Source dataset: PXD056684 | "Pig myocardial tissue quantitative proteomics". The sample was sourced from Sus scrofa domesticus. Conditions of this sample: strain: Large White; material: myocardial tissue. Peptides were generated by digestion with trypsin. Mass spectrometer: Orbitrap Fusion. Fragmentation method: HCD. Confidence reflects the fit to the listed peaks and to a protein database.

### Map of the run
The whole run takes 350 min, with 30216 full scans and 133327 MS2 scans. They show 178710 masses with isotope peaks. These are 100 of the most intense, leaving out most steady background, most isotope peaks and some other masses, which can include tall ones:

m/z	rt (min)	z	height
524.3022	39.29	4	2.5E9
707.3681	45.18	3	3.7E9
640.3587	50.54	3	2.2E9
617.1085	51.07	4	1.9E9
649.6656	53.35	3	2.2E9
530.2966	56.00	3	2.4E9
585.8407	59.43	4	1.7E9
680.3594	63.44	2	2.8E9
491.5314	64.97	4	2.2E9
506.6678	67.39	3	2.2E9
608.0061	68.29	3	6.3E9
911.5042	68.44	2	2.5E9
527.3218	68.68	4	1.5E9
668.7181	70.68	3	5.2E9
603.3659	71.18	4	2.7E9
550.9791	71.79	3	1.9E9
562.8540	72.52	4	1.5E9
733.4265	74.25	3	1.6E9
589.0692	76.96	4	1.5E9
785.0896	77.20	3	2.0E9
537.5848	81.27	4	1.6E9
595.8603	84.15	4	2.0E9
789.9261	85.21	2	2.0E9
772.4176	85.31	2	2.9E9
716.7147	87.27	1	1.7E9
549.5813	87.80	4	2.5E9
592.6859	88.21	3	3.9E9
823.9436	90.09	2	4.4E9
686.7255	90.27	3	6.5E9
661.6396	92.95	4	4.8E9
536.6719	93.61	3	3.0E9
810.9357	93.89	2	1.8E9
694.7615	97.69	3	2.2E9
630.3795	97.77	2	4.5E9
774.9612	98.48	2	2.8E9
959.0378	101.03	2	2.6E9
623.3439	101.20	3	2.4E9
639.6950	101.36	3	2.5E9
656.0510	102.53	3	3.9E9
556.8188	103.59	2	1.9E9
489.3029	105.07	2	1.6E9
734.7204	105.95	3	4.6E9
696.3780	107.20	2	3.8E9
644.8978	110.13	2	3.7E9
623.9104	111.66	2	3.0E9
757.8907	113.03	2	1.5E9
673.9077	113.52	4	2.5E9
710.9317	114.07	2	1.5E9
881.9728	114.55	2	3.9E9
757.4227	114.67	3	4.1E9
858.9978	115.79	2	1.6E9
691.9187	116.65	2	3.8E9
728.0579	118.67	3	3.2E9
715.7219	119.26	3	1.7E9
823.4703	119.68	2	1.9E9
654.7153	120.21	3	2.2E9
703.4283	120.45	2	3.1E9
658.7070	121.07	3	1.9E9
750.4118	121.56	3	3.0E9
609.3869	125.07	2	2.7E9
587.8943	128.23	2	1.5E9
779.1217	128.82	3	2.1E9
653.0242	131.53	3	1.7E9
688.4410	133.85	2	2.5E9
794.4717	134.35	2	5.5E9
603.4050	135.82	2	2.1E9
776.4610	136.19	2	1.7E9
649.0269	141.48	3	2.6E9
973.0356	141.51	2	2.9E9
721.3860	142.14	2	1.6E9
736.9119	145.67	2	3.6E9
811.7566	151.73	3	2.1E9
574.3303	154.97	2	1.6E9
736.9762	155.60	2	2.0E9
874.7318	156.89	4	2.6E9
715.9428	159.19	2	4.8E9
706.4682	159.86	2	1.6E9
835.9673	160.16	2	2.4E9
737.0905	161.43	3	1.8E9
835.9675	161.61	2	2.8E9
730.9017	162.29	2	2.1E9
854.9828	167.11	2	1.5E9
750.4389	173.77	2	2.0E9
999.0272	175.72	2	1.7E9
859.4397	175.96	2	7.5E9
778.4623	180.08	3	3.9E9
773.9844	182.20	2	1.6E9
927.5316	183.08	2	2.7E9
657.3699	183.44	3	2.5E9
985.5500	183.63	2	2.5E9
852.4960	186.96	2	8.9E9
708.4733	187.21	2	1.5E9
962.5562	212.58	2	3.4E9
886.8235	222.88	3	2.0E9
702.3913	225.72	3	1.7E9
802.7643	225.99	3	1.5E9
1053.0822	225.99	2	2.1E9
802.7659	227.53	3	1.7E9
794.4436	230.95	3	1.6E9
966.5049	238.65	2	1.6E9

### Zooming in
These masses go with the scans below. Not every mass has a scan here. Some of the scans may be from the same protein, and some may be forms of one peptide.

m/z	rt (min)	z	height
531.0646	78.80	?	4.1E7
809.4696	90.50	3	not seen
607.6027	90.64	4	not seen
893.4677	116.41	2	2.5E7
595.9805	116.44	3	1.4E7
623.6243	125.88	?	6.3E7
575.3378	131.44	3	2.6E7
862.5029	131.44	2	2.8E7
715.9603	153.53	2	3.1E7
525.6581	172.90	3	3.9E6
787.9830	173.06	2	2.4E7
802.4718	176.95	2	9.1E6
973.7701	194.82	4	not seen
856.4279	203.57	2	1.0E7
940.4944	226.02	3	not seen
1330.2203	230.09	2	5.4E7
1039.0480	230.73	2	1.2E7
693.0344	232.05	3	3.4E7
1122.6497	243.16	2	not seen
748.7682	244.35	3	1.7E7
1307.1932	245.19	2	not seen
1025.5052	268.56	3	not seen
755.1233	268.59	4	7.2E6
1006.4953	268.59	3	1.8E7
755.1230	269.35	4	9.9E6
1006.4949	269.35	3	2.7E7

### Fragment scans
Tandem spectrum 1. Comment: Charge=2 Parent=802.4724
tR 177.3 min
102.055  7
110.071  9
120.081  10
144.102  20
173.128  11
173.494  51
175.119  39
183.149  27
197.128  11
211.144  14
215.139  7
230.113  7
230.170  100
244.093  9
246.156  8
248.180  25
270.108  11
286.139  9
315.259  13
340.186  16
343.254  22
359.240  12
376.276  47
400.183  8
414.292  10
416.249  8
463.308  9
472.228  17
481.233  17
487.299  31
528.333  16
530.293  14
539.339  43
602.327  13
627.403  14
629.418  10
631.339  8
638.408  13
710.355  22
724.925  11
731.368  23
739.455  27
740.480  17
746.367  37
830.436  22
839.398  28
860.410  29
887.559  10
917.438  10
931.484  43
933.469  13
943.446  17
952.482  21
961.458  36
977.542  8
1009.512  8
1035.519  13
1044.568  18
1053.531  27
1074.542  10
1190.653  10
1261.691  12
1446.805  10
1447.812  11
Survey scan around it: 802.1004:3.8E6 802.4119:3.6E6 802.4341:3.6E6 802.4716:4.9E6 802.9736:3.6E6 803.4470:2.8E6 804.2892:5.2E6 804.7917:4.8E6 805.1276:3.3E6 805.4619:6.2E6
Peak labels:
ion	m/z
whole tag	230.170
y1	175.119
b1	343.254
b5	740.480
b3	528.333
b4	627.403
y9-NH3++	530.293
a1	315.259
y11	1261.691
y3	359.240
F immonium	120.081
y10	1190.653
b2	414.292
b6	887.559
y8	977.542
y2	246.156
E immonium	102.055
Putative peptide: [TMT6plex]-LANVLFTQELAR
Conf.: high
From: Retinol dehydrogenase 11 (RDH11, A0A8D1WCX1)
Probably mixed in: [TMT6plex]-WNTDNTLGTEITVEDQLAR (3+), giving y4 487.299, y5 602.327, b3 631.339, y6 731.368, b4 746.367, y7 830.436, b5 860.410, y8 931.484, b6 961.458, y9 1044.568, b7 1074.542

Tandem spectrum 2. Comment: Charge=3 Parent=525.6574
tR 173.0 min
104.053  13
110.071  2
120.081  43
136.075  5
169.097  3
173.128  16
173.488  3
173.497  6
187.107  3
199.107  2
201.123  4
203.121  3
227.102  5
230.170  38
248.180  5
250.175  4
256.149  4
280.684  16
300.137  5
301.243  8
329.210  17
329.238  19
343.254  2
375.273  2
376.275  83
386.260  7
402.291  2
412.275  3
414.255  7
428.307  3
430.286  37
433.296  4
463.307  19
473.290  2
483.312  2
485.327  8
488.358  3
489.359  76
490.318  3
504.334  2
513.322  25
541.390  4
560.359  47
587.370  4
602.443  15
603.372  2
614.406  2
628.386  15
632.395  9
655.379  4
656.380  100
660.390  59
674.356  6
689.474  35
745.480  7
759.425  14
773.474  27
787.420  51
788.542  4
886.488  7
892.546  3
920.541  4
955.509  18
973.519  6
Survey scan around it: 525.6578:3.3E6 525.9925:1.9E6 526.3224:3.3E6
Peak labels:
ion	m/z
b4	656.380
y1	376.275
y2	489.359
b5	787.420
whole tag	230.170
b2	430.286
y4	689.474
b1	329.238
b7-H2O	955.509
internal SL-CO	173.128
a4	628.386
y3	602.443
a5	759.425
M immonium	104.053
a1	301.243
y5-NH3++	386.260
b6	886.488
b7	973.519
internal PE	227.102
internal SL	201.123
y5	788.542
b2-H2O	412.275
internal VS	187.107
internal VS-H2O	169.097
internal TP	199.107
a2	402.291
Putative peptide: [TMT6plex]-VTPEMVSLLK[TMT6plex]
Conf.: high
From: Glutaryl-CoA dehydrogenase, mitochondrial (GCDH, P81140)

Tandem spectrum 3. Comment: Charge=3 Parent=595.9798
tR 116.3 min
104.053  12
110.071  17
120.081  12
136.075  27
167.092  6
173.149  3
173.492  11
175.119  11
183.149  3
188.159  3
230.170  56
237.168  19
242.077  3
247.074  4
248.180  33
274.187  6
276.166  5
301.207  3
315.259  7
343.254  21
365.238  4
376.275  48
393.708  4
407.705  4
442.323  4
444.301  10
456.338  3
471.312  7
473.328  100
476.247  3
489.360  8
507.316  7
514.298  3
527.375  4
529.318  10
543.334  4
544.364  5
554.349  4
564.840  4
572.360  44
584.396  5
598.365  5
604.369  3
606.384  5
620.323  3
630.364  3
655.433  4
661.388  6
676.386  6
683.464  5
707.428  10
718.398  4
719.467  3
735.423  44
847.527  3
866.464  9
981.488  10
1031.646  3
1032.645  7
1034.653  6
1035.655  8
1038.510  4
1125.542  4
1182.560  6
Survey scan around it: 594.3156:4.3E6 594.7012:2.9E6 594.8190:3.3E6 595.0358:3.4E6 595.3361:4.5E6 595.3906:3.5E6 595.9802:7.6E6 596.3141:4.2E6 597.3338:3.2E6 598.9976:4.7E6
Peak labels:
ion	m/z
y2	473.328
whole tag	230.170
y1	376.275
b3	572.360
b4	735.423
Y immonium	136.075
b1	343.254
y2++	237.168
M immonium	104.053
b2	444.301
a4	707.428
b6	981.488
b5	866.464
a1	315.259
b9	1182.560
y4	661.388
a3	544.364
b8	1125.542
b7	1038.510
b3-H2O	554.349
internal MD	247.074
b4-NH3	718.398
y3	604.369
Putative peptide: [TMT6plex]-LTQYMDGSGMPK[TMT6plex]
Conf.: high
From: Calcium/calmodulin-dependent protein kinase type II subunit delta (CAMK2D, Q95266)

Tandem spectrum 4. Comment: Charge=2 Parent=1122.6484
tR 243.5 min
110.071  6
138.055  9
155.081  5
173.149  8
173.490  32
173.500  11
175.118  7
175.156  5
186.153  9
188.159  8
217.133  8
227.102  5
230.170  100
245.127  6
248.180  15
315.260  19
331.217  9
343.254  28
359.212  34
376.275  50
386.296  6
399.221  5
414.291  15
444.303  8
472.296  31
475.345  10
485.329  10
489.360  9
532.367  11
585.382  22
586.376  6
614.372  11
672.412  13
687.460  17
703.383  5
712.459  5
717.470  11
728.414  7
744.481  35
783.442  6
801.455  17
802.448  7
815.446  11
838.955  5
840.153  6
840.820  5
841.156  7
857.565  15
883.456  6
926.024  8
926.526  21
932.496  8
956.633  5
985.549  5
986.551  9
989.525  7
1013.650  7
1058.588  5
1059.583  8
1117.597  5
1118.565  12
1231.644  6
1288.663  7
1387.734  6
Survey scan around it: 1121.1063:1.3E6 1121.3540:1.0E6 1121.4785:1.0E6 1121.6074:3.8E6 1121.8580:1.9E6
Peak labels:
ion	m/z
whole tag	230.170
y1	376.275
y5	744.481
b1	359.212
b2	472.296
b3	585.382
b5	801.455
y4	687.460
y6	857.565
b4	672.412
b8	1118.565
a1	331.217
y2	489.360
b6	932.496
a2	444.303
b10	1288.663
y8	1013.650
b7	989.525
b11	1387.734
b9	1231.644
b5-H2O	783.442
internal ELGV	399.221
y7	956.633
Putative peptide: [TMT6plex]-EIISEMGELGVLGPTIK[TMT6plex]
Conf.: high
From: Glutaryl-CoA dehydrogenase, mitochondrial (GCDH, P81140)

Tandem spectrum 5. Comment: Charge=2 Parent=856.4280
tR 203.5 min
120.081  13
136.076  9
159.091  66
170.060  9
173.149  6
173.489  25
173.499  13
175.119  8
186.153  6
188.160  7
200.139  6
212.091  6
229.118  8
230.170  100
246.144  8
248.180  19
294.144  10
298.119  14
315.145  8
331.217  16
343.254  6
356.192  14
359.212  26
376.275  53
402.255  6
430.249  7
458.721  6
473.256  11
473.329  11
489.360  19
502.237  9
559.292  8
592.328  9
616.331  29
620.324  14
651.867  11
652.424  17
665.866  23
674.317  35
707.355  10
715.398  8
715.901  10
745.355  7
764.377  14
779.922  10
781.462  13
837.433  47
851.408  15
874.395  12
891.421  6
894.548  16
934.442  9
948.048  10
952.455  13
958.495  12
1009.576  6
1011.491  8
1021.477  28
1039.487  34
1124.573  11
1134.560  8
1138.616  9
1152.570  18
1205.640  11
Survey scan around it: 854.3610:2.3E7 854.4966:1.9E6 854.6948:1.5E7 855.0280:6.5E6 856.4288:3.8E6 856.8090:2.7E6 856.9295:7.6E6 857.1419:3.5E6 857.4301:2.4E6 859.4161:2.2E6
Peak labels:
ion	m/z
whole tag	230.170
W immonium	159.091
b8	1039.487
b8-H2O	1021.477
b1	359.212
b9	1152.570
a1	331.217
b6	851.408
b5	764.377
y3-H2O	356.192
b3	620.324
F immonium	120.081
b7	952.455
a9	1124.573
b2	473.256
b4	707.355
a3	592.328
b7-H2O	934.442
a8	1011.491
b9-H2O	1134.560
y2	246.144
y2-NH3	229.118
Putative peptide: [TMT6plex]-ENFSGSTSLWQNI
Conf.: high
From: Calcium/calmodulin-dependent protein kinase type II subunit delta (CAMK2D, Q95266)
Probably mixed in: [TMT6plex]-EAEDAEK[TMT6plex]VVEDIEYLK[TMT6plex] (3+), giving y1 376.275, b2 430.249, y2 489.360, b3 559.292, y3 652.424, b4 674.317, b5 745.355, y4 781.462, b6 874.395, y5 894.548, y6 1009.576, y7 1138.616

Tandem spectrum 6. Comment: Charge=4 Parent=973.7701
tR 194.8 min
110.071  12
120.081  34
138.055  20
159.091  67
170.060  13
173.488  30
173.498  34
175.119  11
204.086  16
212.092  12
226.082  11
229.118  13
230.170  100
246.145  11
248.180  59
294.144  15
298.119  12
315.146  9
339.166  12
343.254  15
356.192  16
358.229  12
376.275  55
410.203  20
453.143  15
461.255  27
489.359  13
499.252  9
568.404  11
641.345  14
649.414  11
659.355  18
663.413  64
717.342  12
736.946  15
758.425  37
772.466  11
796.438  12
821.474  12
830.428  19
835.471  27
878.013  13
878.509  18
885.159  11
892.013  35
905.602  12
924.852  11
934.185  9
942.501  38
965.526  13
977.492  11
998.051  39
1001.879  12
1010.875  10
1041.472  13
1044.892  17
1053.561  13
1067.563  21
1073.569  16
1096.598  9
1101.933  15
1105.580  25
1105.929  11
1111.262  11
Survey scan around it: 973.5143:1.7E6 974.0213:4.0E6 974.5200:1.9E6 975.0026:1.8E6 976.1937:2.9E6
Peak labels:
ion	m/z
whole tag	230.170
W immonium	159.091
b9++	663.413
b15++	998.051
b6	758.425
b13++	892.013
F immonium	120.081
b3	461.255
b12++	835.471
b5	659.355
b25+++	1073.569
y3-H2O	356.192
b5-H2O	641.345
y2-NH3	229.118
b26+++	1111.262
internal PIK[TMT6plex]	568.404
y2	246.145
b23+++	1010.875
Putative peptide: [TMT6plex]-SGSPTVPIK[TMT6plex]PSC[Carbamidomethyl]IPN[Deamidated]GK[TMT6plex]ENFSGSTSLWQNI at M+1
Conf.: medium
Other contenders: [TMT6plex]-SGSPTVPIK[TMT6plex]PSC[Carbamidomethyl]IPNGK[TMT6plex]EN[Deamidated]FSGSTSLWQNI at M+1 (very low)
From: Calcium/calmodulin-dependent protein kinase type II subunit delta (CAMK2D, Q95266)

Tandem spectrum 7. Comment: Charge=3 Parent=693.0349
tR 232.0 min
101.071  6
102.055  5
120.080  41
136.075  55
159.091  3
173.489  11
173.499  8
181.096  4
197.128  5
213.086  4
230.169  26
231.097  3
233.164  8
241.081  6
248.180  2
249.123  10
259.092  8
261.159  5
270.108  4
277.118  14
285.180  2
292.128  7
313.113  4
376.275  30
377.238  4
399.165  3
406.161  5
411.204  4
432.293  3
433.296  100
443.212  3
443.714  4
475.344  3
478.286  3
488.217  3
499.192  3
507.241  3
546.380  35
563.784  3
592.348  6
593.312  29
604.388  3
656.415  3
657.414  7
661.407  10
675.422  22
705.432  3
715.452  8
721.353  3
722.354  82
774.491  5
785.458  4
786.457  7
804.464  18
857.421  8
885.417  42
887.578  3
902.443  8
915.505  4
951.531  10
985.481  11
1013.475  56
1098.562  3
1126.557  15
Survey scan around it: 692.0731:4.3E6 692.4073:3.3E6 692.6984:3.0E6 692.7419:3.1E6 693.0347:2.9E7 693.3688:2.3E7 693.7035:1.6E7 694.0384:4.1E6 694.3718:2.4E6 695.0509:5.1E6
Peak labels:
ion	m/z
y2	433.296
b4	722.354
b6	1013.475
Y immonium	136.075
b5	885.417
F immonium	120.080
y3	546.380
y1	376.275
b3	593.312
whole tag	230.169
y4	675.422
y5	804.464
b7	1126.557
internal FE	277.118
a6	985.481
internal FE-CO	249.123
y6	951.531
internal EE	259.092
a5	857.421
internal LF-CO	233.164
internal YQ	292.128
y4-H2O	657.414
y5-H2O	786.457
internal EE-H2O	241.081
Q immonium	101.071
internal LF	261.159
E immonium	102.055
internal FEE	406.161
b1	377.238
a7	1098.562
b2	478.286
internal EE-CO	231.097
Putative peptide: [TMT6plex]-FTDEYQLFEELGK[TMT6plex]
Conf.: high
From: Calcium/calmodulin-dependent protein kinase type II subunit delta (CAMK2D, Q95266)

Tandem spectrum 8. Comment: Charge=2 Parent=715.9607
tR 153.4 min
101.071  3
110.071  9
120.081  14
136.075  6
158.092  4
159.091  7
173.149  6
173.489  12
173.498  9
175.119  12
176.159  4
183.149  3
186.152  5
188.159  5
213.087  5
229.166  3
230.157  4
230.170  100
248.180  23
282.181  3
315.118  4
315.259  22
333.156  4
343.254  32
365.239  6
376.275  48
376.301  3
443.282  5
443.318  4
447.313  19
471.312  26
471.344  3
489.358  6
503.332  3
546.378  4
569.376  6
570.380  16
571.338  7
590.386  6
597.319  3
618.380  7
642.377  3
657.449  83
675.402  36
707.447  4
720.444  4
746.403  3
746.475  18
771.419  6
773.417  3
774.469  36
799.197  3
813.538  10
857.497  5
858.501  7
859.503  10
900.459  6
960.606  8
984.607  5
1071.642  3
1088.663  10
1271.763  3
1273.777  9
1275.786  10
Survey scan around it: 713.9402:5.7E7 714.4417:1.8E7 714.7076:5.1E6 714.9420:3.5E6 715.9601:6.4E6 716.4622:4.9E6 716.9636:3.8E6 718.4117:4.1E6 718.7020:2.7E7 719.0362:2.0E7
Peak labels:
ion	m/z
whole tag	230.170
y4	657.449
y1	376.275
b4	675.402
b5	774.469
b1	343.254
b2	471.312
a1	315.259
y2	447.313
a5	746.475
F immonium	120.081
y6	813.538
y8	1088.663
y7	960.606
b3	618.380
a3	590.386
b7	984.607
a2	443.318
internal QFG	333.156
precursor-NH3++	707.447
internal PLA	282.181
y8-NH3	1071.642
Q immonium	101.071
Putative peptide: [TMT6plex]-IQFGVPLAK[TMT6plex]
Conf.: high
From: Glutaryl-CoA dehydrogenase, mitochondrial (GCDH, P81140)
Probably mixed in: [TMT6plex]-NVQAEEM[Oxidation]VEFSSGLK[TMT6plex] (3+), giving b2 443.282, y2 489.358, y3 546.378, b3 571.338, b4 642.377, y5 720.444, b5 771.419, b6 900.459

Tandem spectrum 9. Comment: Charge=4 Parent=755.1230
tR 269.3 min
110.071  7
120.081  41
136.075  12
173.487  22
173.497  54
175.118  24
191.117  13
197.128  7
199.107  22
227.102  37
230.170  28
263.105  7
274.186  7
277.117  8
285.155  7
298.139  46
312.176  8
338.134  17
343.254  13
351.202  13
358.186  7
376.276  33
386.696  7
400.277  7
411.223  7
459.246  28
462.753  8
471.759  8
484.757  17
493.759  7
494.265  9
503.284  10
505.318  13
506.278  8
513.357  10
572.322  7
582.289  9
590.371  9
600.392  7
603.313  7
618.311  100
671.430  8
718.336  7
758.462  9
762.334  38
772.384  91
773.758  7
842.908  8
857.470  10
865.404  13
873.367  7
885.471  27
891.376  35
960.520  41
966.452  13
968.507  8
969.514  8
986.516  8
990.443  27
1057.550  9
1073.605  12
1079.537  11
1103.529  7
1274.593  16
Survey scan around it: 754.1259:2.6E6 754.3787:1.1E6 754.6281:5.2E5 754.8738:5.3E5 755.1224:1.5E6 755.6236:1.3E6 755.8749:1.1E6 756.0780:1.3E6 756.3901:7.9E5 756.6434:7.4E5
Peak labels:
ion	m/z
b3	618.311
b5	772.384
internal PEA	298.139
F immonium	120.081
y6	762.334
internal EP	227.102
y7	891.376
y3	459.246
whole tag	230.170
b6	885.471
y8	990.443
y1	175.118
internal EP-CO	199.107
y11	1274.593
b1	343.254
b2	503.284
a6	857.470
internal PEALGN	582.289
b8	1057.550
internal FE	277.117
b7-H2O 13C	969.514
y15++	842.908
y2	312.176
b7-H2O	968.507
b7	986.516
internal DF	263.105
H immonium	110.071
internal PEAL	411.223
y7-H2O	873.367
internal LGN	285.155
y9	1103.529
Putative peptide: [TMT6plex]-IC[Carbamidomethyl]DPGLTAFEPEALGNLVEGMDFHR
Conf.: high
From: Calcium/calmodulin-dependent protein kinase type II subunit delta (CAMK2D, Q95266)

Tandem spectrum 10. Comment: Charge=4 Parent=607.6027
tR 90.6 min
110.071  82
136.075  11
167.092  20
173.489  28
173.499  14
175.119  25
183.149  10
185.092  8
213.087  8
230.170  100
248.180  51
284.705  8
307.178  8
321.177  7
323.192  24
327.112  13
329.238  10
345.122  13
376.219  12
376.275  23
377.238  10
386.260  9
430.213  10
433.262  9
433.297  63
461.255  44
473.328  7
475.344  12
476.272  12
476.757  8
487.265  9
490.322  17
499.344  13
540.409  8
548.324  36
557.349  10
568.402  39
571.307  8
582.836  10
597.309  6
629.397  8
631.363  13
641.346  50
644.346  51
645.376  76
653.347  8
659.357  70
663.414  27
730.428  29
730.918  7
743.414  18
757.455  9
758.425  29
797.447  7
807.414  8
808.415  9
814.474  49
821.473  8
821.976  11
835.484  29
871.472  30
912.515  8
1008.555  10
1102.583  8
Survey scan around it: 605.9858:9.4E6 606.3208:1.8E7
Peak labels:
ion	m/z
whole tag	230.170
y4	645.376
b5	659.357
y2	433.297
b5-H2O	641.346
b3	461.255
internal PIK[TMT6plex]	568.402
y3	548.324
b6	758.425
a6	730.428
b9++	663.414
y4++	323.192
y1	376.275
internal PSC[Carbamidomethyl]	345.122
internal PSC[Carbamidomethyl]-H2O	327.112
a5	631.363
a3	433.262
internal PIK[TMT6plex]PSC[Carbamidomethyl]	912.515
y8	1102.583
Putative peptide: [TMT6plex]-SGSPTVPIK[TMT6plex]PSC[Carbamidomethyl]IPN[Deamidated]GK[TMT6plex]
Conf.: high
From: Calcium/calmodulin-dependent protein kinase type II subunit delta (CAMK2D, Q95266)

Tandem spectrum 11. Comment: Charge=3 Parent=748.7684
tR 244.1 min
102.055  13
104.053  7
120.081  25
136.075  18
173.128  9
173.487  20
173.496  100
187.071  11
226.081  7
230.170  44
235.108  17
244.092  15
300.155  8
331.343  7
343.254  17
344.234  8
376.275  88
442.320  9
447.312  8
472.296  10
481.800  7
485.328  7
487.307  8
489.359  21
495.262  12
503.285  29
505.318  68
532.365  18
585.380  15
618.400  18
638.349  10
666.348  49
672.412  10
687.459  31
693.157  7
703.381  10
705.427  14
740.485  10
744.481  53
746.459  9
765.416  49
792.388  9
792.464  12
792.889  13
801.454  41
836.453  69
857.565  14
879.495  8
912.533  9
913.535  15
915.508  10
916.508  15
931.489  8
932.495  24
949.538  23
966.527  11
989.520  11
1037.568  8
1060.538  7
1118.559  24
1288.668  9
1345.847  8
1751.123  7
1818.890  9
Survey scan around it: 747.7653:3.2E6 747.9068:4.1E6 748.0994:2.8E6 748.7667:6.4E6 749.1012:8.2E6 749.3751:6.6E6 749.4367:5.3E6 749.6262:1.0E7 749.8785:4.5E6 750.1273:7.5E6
The same neutral mass as scan 4, at another charge. Shared peaks include that scan's b7, b8, b10, y1, y2, y4, y5 and y6.
Peak labels:
ion	m/z
y1	376.275
y5	744.481
whole tag	230.170
b5	801.454
y4	687.459
b6	932.495
b8	1118.559
y2	489.359
b3	585.380
y6	857.565
E immonium	102.055
b7	989.520
b4	672.412
b2	472.296
b10	1288.668
y4++	344.234
internal GEL	300.155
M immonium	104.053
Putative peptide: [TMT6plex]-EIISEMGELGVLGPTIK[TMT6plex]
Conf.: high
From: Glutaryl-CoA dehydrogenase, mitochondrial (GCDH, P81140)

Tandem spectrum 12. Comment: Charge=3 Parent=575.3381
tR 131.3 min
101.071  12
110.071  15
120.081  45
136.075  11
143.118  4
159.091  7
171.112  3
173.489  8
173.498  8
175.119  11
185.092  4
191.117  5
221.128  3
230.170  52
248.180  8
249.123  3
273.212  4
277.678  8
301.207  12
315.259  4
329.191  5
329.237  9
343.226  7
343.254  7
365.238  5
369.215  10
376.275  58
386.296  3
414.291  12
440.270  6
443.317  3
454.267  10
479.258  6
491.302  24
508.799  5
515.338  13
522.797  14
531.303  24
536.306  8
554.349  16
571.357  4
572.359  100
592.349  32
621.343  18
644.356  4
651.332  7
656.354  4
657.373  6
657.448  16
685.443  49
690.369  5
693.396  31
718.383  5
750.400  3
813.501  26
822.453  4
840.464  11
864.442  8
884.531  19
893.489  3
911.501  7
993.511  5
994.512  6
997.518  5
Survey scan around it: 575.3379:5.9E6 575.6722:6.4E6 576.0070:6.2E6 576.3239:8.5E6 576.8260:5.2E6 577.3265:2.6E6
Peak labels:
ion	m/z
b4	572.359
y1	376.275
whole tag	230.170
b5	685.443
F immonium	120.081
y3	592.349
y4	693.396
b6	813.501
y2	491.302
b7	884.531
a5	657.448
b4-H2O	554.349
b3	515.338
b2	414.291
Q immonium	101.071
b1	301.207
y5	840.464
y6	911.501
internal GI-CO	143.118
a1	273.212
y5-H2O	822.453
internal GI	171.112
a2	386.296
y6-H2O	893.489
internal FT-CO	221.128
internal FT	249.123
Putative peptide: [TMT6plex]-AITGIQAFTTDK[TMT6plex]
Conf.: high
From: Glutaryl-CoA dehydrogenase, mitochondrial (GCDH, P81140)

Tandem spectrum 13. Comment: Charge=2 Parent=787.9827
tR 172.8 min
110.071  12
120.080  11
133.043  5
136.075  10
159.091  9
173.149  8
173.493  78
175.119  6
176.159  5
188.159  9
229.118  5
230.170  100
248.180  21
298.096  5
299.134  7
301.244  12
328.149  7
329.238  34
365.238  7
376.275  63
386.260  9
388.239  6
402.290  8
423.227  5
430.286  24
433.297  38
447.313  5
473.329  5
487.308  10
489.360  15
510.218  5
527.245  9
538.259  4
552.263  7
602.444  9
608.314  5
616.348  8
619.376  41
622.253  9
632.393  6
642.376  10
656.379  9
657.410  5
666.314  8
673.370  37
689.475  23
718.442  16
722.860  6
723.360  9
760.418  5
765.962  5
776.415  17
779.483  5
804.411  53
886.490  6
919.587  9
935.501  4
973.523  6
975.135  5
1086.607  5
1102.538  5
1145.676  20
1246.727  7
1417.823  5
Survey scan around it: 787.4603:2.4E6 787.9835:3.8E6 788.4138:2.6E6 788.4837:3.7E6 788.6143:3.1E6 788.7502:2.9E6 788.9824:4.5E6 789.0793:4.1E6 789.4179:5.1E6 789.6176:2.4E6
The same neutral mass as scan 2, at another charge and at about the same time. Shared peaks include that scan's b2, b4, b6, b7, y1, y2, y3 and y4.
Peak labels:
ion	m/z
whole tag	230.170
y1	376.275
b1	329.238
b2	430.286
y4	689.475
y8	1145.676
y2	489.360
a1	301.244
b4	656.379
y6	919.587
y5-NH3++	386.260
y3	602.444
a2	402.290
y9	1246.727
internal TPE	328.149
b6	886.490
b7	973.523
b8	1086.607
Putative peptide: [TMT6plex]-VTPEMVSLLK[TMT6plex]
Conf.: high
From: Glutaryl-CoA dehydrogenase, mitochondrial (GCDH, P81140)
Probably mixed in: [TMT6plex]-SAVEGMPSNLDSEVVWGK[TMT6plex] (3+), giving b2 388.239, y2 433.297, b3 487.308, b4 616.348, y3 619.376, b5 673.370, y4 718.442, b6 804.411, b9 1102.538

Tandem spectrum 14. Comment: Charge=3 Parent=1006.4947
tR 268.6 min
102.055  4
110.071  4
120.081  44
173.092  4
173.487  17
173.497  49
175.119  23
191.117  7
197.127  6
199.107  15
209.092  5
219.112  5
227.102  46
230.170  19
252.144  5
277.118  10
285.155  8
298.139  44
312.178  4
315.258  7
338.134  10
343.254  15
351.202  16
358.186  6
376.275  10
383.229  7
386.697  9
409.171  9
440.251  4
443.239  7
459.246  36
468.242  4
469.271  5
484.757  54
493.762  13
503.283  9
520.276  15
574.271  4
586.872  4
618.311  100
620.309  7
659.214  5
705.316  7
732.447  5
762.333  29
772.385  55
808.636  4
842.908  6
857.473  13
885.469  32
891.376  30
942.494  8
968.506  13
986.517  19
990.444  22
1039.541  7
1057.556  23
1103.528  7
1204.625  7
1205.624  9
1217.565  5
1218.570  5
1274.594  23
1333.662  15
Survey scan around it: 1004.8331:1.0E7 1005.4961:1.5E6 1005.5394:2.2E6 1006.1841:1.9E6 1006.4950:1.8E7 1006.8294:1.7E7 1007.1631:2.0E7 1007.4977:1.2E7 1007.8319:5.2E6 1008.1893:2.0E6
The same neutral mass as scan 9, at another charge. Shared peaks include that scan's y2, y3, y6, y7, y8, y9, y11 and y15++.
Peak labels:
ion	m/z
b3	618.311
b5	772.385
internal EP	227.102
F immonium	120.081
internal PEA	298.139
y3	459.246
b6	885.469
y7	891.376
y6	762.333
y1	175.119
y11	1274.594
b8	1057.556
y8	990.444
whole tag	230.170
b7	986.517
b1	343.254
b10	1333.662
internal EP-CO	199.107
a6	857.473
b7-H2O	968.506
internal FE	277.118
b9 13C	1205.624
b2	503.283
internal LGN	285.155
b8-H2O	1039.541
internal AF-CO	191.117
b9	1204.625
y9	1103.528
a1	315.258
y5	705.316
y15++	842.908
y10 13C	1218.570
internal AF	219.112
y10	1217.565
internal EP-H2O	209.092
internal TA	173.092
E immonium	102.055
internal PEALG	468.242
y2	312.178
y4	574.271
H immonium	110.071
internal PGLTA	440.251
Putative peptide: [TMT6plex]-IC[Carbamidomethyl]DPGLTAFEPEALGNLVEGMDFHR
Conf.: high
From: Calcium/calmodulin-dependent protein kinase type II subunit delta (CAMK2D, Q95266)

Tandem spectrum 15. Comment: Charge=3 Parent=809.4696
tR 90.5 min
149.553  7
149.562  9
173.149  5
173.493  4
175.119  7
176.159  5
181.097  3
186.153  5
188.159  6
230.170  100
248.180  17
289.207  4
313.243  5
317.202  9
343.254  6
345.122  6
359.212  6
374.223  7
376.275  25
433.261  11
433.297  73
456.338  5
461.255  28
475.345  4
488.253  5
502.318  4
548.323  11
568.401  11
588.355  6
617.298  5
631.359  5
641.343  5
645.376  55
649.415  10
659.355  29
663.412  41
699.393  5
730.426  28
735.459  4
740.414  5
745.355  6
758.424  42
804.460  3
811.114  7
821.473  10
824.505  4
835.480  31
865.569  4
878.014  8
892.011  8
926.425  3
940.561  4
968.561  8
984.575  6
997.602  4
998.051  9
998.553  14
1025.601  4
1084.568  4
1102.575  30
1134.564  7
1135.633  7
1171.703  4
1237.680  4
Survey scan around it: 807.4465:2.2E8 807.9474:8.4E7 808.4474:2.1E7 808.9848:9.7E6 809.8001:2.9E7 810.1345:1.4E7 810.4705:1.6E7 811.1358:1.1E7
Relative to scan 10, the neutral mass is about 0.99 Da lighter. Shared peaks include that scan's b3, b5, b6, b9++, y1 and y2.
Peak labels:
ion	m/z
whole tag	230.170
y2	433.297
b6	758.424
b9++	663.412
b5	659.355
b3	461.255
a6	730.426
y1	376.275
a3	433.261
internal PIK[TMT6plex]	568.401
b1	317.202
b8	968.561
b13++	892.011
b2	374.223
internal PSC[Carbamidomethyl]	345.122
a5	631.359
b5-H2O	641.343
b6-H2O	740.414
a1	289.207
y8-NH3	1084.568
a8	940.561
internal PTVPIK[TMT6plex]	865.569
Putative peptide: [TMT6plex]-SGSPTVPIK[TMT6plex]PSC[Carbamidomethyl]IPNGK[TMT6plex]
Conf.: high
From: Calcium/calmodulin-dependent protein kinase type II subunit delta (CAMK2D, Q95266)

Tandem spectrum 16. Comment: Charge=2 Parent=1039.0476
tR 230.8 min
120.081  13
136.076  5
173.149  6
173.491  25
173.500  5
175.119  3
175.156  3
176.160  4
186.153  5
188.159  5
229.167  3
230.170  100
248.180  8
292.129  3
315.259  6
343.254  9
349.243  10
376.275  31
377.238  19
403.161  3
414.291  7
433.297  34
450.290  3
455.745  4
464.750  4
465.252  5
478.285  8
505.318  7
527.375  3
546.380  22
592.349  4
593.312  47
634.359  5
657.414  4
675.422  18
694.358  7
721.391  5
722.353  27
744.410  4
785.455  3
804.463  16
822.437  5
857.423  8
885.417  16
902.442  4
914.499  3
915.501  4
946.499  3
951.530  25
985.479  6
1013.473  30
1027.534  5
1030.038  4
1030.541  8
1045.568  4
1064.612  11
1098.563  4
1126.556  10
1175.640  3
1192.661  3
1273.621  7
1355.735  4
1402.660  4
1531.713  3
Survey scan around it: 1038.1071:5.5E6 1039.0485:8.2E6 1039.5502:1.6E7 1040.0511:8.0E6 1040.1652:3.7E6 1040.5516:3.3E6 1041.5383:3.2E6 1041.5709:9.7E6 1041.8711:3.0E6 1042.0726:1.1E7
The same neutral mass as scan 7, in a different charge state. Recurring here: scan 7's b6, b7, y1, y2, y3, y4, y5 and y6.
Peak labels:
ion	m/z
whole tag	230.170
b3	593.312
y2	433.297
y1	376.275
b6	1013.473
b4	722.353
y6	951.530
y3	546.380
b1	377.238
y4	675.422
b5	885.417
y5	804.463
F immonium	120.081
y7	1064.612
a1	349.243
b7	1126.556
a5	857.423
b2	478.285
precursor-NH3++	1030.541
a4	694.358
b8	1273.621
a6	985.479
Y immonium	136.076
y9	1355.735
a7	1098.563
precursor-H2O++	1030.038
y4-H2O	657.414
b9	1402.660
y8	1192.661
internal YQ	292.129
y8-NH3	1175.640
a2	450.290
b10	1531.713
Putative peptide: [TMT6plex]-FTDEYQLFEELGK[TMT6plex]
Conf.: high
From: Calcium/calmodulin-dependent protein kinase type II subunit delta (CAMK2D, Q95266)
Probably mixed in: [TMT6plex]-LALEEEAATVLISEK[TMT6plex] (2+), giving b2 414.291, y2 505.318, b3 527.375, y3 592.349, b5 785.455, b6 914.499

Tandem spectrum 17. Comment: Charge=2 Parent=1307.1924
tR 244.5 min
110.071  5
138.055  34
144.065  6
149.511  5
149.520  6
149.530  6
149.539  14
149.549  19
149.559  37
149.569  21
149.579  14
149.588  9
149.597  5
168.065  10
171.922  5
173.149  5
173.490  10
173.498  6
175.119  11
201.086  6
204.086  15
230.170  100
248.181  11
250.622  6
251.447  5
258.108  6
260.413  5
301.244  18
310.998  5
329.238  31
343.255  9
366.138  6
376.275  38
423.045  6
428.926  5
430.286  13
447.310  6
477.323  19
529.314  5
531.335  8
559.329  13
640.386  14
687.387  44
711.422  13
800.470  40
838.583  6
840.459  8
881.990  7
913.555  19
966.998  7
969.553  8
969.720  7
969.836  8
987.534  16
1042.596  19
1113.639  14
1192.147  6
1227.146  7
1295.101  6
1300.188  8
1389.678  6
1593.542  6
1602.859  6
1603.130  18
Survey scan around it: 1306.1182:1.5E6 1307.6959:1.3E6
Peak labels:
ion	m/z
whole tag	230.170
b4	687.387
b5	800.470
y1	376.275
b1	329.238
b6	913.555
y2	477.323
b7	1042.596
a1	301.244
y6	987.534
y3	640.386
b8	1113.639
b2	430.286
y4	711.422
b3	559.329
a3	531.335
y5	840.459
Putative peptide: [TMT6plex]-VTEQLIEAINNGDFEAYTK[TMT6plex]
Conf.: high
From: Calcium/calmodulin-dependent protein kinase type II subunit delta (CAMK2D, Q95266)

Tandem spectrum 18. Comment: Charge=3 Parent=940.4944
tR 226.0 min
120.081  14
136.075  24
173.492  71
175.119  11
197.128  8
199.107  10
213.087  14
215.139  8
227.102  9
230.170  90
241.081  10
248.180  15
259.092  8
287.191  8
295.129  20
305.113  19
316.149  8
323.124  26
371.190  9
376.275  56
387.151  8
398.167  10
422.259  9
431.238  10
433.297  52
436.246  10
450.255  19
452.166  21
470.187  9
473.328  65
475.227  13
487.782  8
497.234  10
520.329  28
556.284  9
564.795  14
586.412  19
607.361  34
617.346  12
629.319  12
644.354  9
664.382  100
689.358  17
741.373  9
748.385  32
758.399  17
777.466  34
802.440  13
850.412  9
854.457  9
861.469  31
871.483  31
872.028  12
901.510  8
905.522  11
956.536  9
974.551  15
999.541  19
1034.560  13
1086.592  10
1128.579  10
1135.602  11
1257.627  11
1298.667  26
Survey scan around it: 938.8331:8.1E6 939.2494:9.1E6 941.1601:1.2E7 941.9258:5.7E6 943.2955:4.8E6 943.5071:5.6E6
Peak labels:
ion	m/z
whole tag	230.170
y2	473.328
y1	376.275
b6	748.385
b7	861.469
y3	586.412
b8	974.551
b5	617.346
b8-H2O	956.536
Putative peptide: [TMT6plex]-ASATGMIIMDDVEVPEEN[Deamidated]VLPK[TMT6plex] at M+2
Conf.: fairly high
From: Glutaryl-CoA dehydrogenase, mitochondrial (GCDH, P81140)

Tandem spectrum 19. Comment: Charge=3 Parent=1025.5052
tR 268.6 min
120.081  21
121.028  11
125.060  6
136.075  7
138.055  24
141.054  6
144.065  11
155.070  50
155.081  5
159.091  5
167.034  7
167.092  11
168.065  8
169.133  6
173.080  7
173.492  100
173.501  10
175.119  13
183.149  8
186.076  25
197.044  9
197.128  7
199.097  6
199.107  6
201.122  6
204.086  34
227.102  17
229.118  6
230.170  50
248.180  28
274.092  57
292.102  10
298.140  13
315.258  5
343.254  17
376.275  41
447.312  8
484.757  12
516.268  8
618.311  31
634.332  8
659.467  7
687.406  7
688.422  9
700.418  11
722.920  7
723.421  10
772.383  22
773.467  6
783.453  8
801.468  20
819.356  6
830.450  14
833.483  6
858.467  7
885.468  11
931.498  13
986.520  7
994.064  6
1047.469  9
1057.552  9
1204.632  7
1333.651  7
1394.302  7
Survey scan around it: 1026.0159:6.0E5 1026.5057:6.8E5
Against scan 9, the neutral mass is about 57.03 Da heavier. Recurring here: scan 9's b1, b3, b5, b6, b7, b8 and y1. Shifted by that mass: scan 9's y3 to 516.268, y6 to 819.356, y8 to 1047.469.
Peak labels:
ion	m/z
whole tag	230.170
b3	618.311
b5	772.383
F immonium	120.081
b1	343.254
y1	175.119
b6	885.468
b8	1057.552
y8	1047.469
y3	516.268
b9	1204.632
b10	1333.651
b7	986.520
y6	819.356
a1	315.258
Putative peptide: [TMT6plex]-IC[Carbamidomethyl]DPGLTAFEPEALGNLVEGMDFH[Carbamidomethyl]R
Conf.: medium
From: Calcium/calmodulin-dependent protein kinase type II subunit delta (CAMK2D, Q95266), if the peptide is right

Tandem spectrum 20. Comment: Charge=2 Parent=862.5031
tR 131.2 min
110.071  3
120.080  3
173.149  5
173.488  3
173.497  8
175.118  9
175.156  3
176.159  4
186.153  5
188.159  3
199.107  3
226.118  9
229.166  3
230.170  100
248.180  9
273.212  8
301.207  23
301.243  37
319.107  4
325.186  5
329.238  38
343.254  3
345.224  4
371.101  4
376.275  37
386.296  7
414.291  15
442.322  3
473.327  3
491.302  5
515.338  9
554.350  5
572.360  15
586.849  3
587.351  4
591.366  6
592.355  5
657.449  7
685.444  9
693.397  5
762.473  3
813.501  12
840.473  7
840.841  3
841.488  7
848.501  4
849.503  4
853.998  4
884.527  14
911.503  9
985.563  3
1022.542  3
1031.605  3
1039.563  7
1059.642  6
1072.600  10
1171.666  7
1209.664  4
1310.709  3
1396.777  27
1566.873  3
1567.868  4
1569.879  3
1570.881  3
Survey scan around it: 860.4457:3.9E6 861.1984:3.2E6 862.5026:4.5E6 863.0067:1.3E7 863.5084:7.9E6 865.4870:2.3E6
The same neutral mass as scan 12, in a different charge state and at about the same time. Recurring here: scan 12's b5, b6, y1, y2, y3, y4, y5 and y6.
Peak labels:
ion	m/z
whole tag	230.170
y1	376.275
b1	301.207
b2	414.291
b4	572.360
b6	813.501
b5	685.444
y6	911.503
b3	515.338
a1	273.212
a2	386.296
a5	657.449
y7	1039.563
y5	840.473
y3	592.355
y4	693.397
b4-H2O	554.350
y2	491.302
y9	1209.664
F immonium	120.080
y10	1310.709
y7-NH3	1022.542
b8	1031.605
Putative peptide: [TMT6plex]-AITGIQAFTTDK[TMT6plex]
Conf.: high
From: Glutaryl-CoA dehydrogenase, mitochondrial (GCDH, P81140)
Probably mixed in: [TMT6plex]-VPQVSTPTLVEVAR (2+), giving y1 175.118, y3 345.224, y9 985.563, y10 1072.600, y11 1171.666, y13 1396.777

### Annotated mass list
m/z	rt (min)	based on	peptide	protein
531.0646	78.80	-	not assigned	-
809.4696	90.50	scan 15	[TMT6plex]-SGSPTVPIK[TMT6plex]PSC[Carbamidomethyl]IPNGK[TMT6plex]	CAMK2D
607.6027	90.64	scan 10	[TMT6plex]-SGSPTVPIK[TMT6plex]PSC[Carbamidomethyl]IPN[Deamidated]GK[TMT6plex]	CAMK2D
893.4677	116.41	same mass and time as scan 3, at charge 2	[TMT6plex]-LTQYMDGSGMPK[TMT6plex]	CAMK2D
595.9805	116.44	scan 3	[TMT6plex]-LTQYMDGSGMPK[TMT6plex]	CAMK2D
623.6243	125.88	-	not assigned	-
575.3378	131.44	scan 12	[TMT6plex]-AITGIQAFTTDK[TMT6plex]	GCDH
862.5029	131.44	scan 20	[TMT6plex]-AITGIQAFTTDK[TMT6plex]	GCDH
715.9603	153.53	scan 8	[TMT6plex]-IQFGVPLAK[TMT6plex]	GCDH
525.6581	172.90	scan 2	[TMT6plex]-VTPEMVSLLK[TMT6plex]	GCDH
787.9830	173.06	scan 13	[TMT6plex]-VTPEMVSLLK[TMT6plex]	GCDH
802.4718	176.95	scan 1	[TMT6plex]-LANVLFTQELAR	RDH11
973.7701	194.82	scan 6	[TMT6plex]-SGSPTVPIK[TMT6plex]PSC[Carbamidomethyl]IPN[Deamidated]GK[TMT6plex]ENFSGSTSLWQNI at M+1 (uncertain)	CAMK2D
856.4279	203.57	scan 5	[TMT6plex]-ENFSGSTSLWQNI	CAMK2D
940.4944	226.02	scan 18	[TMT6plex]-ASATGMIIMDDVEVPEEN[Deamidated]VLPK[TMT6plex] at M+2	GCDH
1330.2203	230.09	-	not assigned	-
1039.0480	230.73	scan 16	[TMT6plex]-FTDEYQLFEELGK[TMT6plex]	CAMK2D
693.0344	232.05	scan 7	[TMT6plex]-FTDEYQLFEELGK[TMT6plex]	CAMK2D
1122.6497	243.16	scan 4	[TMT6plex]-EIISEMGELGVLGPTIK[TMT6plex]	GCDH
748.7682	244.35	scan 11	[TMT6plex]-EIISEMGELGVLGPTIK[TMT6plex]	GCDH
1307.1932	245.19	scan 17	[TMT6plex]-VTEQLIEAINNGDFEAYTK[TMT6plex]	CAMK2D
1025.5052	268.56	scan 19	[TMT6plex]-IC[Carbamidomethyl]DPGLTAFEPEALGNLVEGMDFH[Carbamidomethyl]R (uncertain)	CAMK2D, if the peptide is right
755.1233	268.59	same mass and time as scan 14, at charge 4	[TMT6plex]-IC[Carbamidomethyl]DPGLTAFEPEALGNLVEGMDFHR	CAMK2D
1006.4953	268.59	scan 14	[TMT6plex]-IC[Carbamidomethyl]DPGLTAFEPEALGNLVEGMDFHR	CAMK2D
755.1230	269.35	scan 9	[TMT6plex]-IC[Carbamidomethyl]DPGLTAFEPEALGNLVEGMDFHR	CAMK2D
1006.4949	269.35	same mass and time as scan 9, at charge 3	[TMT6plex]-IC[Carbamidomethyl]DPGLTAFEPEALGNLVEGMDFHR	CAMK2D

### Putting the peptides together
- Scans 2, 4, 8, 11, 12, 13, 18 and 20: 5 peptides of Glutaryl-CoA dehydrogenase, mitochondrial (GCDH, P81140). These scans cover residues 64-80, 228-249, 290-298, 332-341 and 397-408 of its 408 residues.
- Scans 3, 5, 6, 7, 9, 10, 14, 15, 16 and 17: 7 peptides of Calcium/calmodulin-dependent protein kinase type II subunit delta (CAMK2D, Q95266). These scans cover residues 10-22, 353-396, 434-445 and 470-499 of its 499 residues. Scan 19 may belong here too.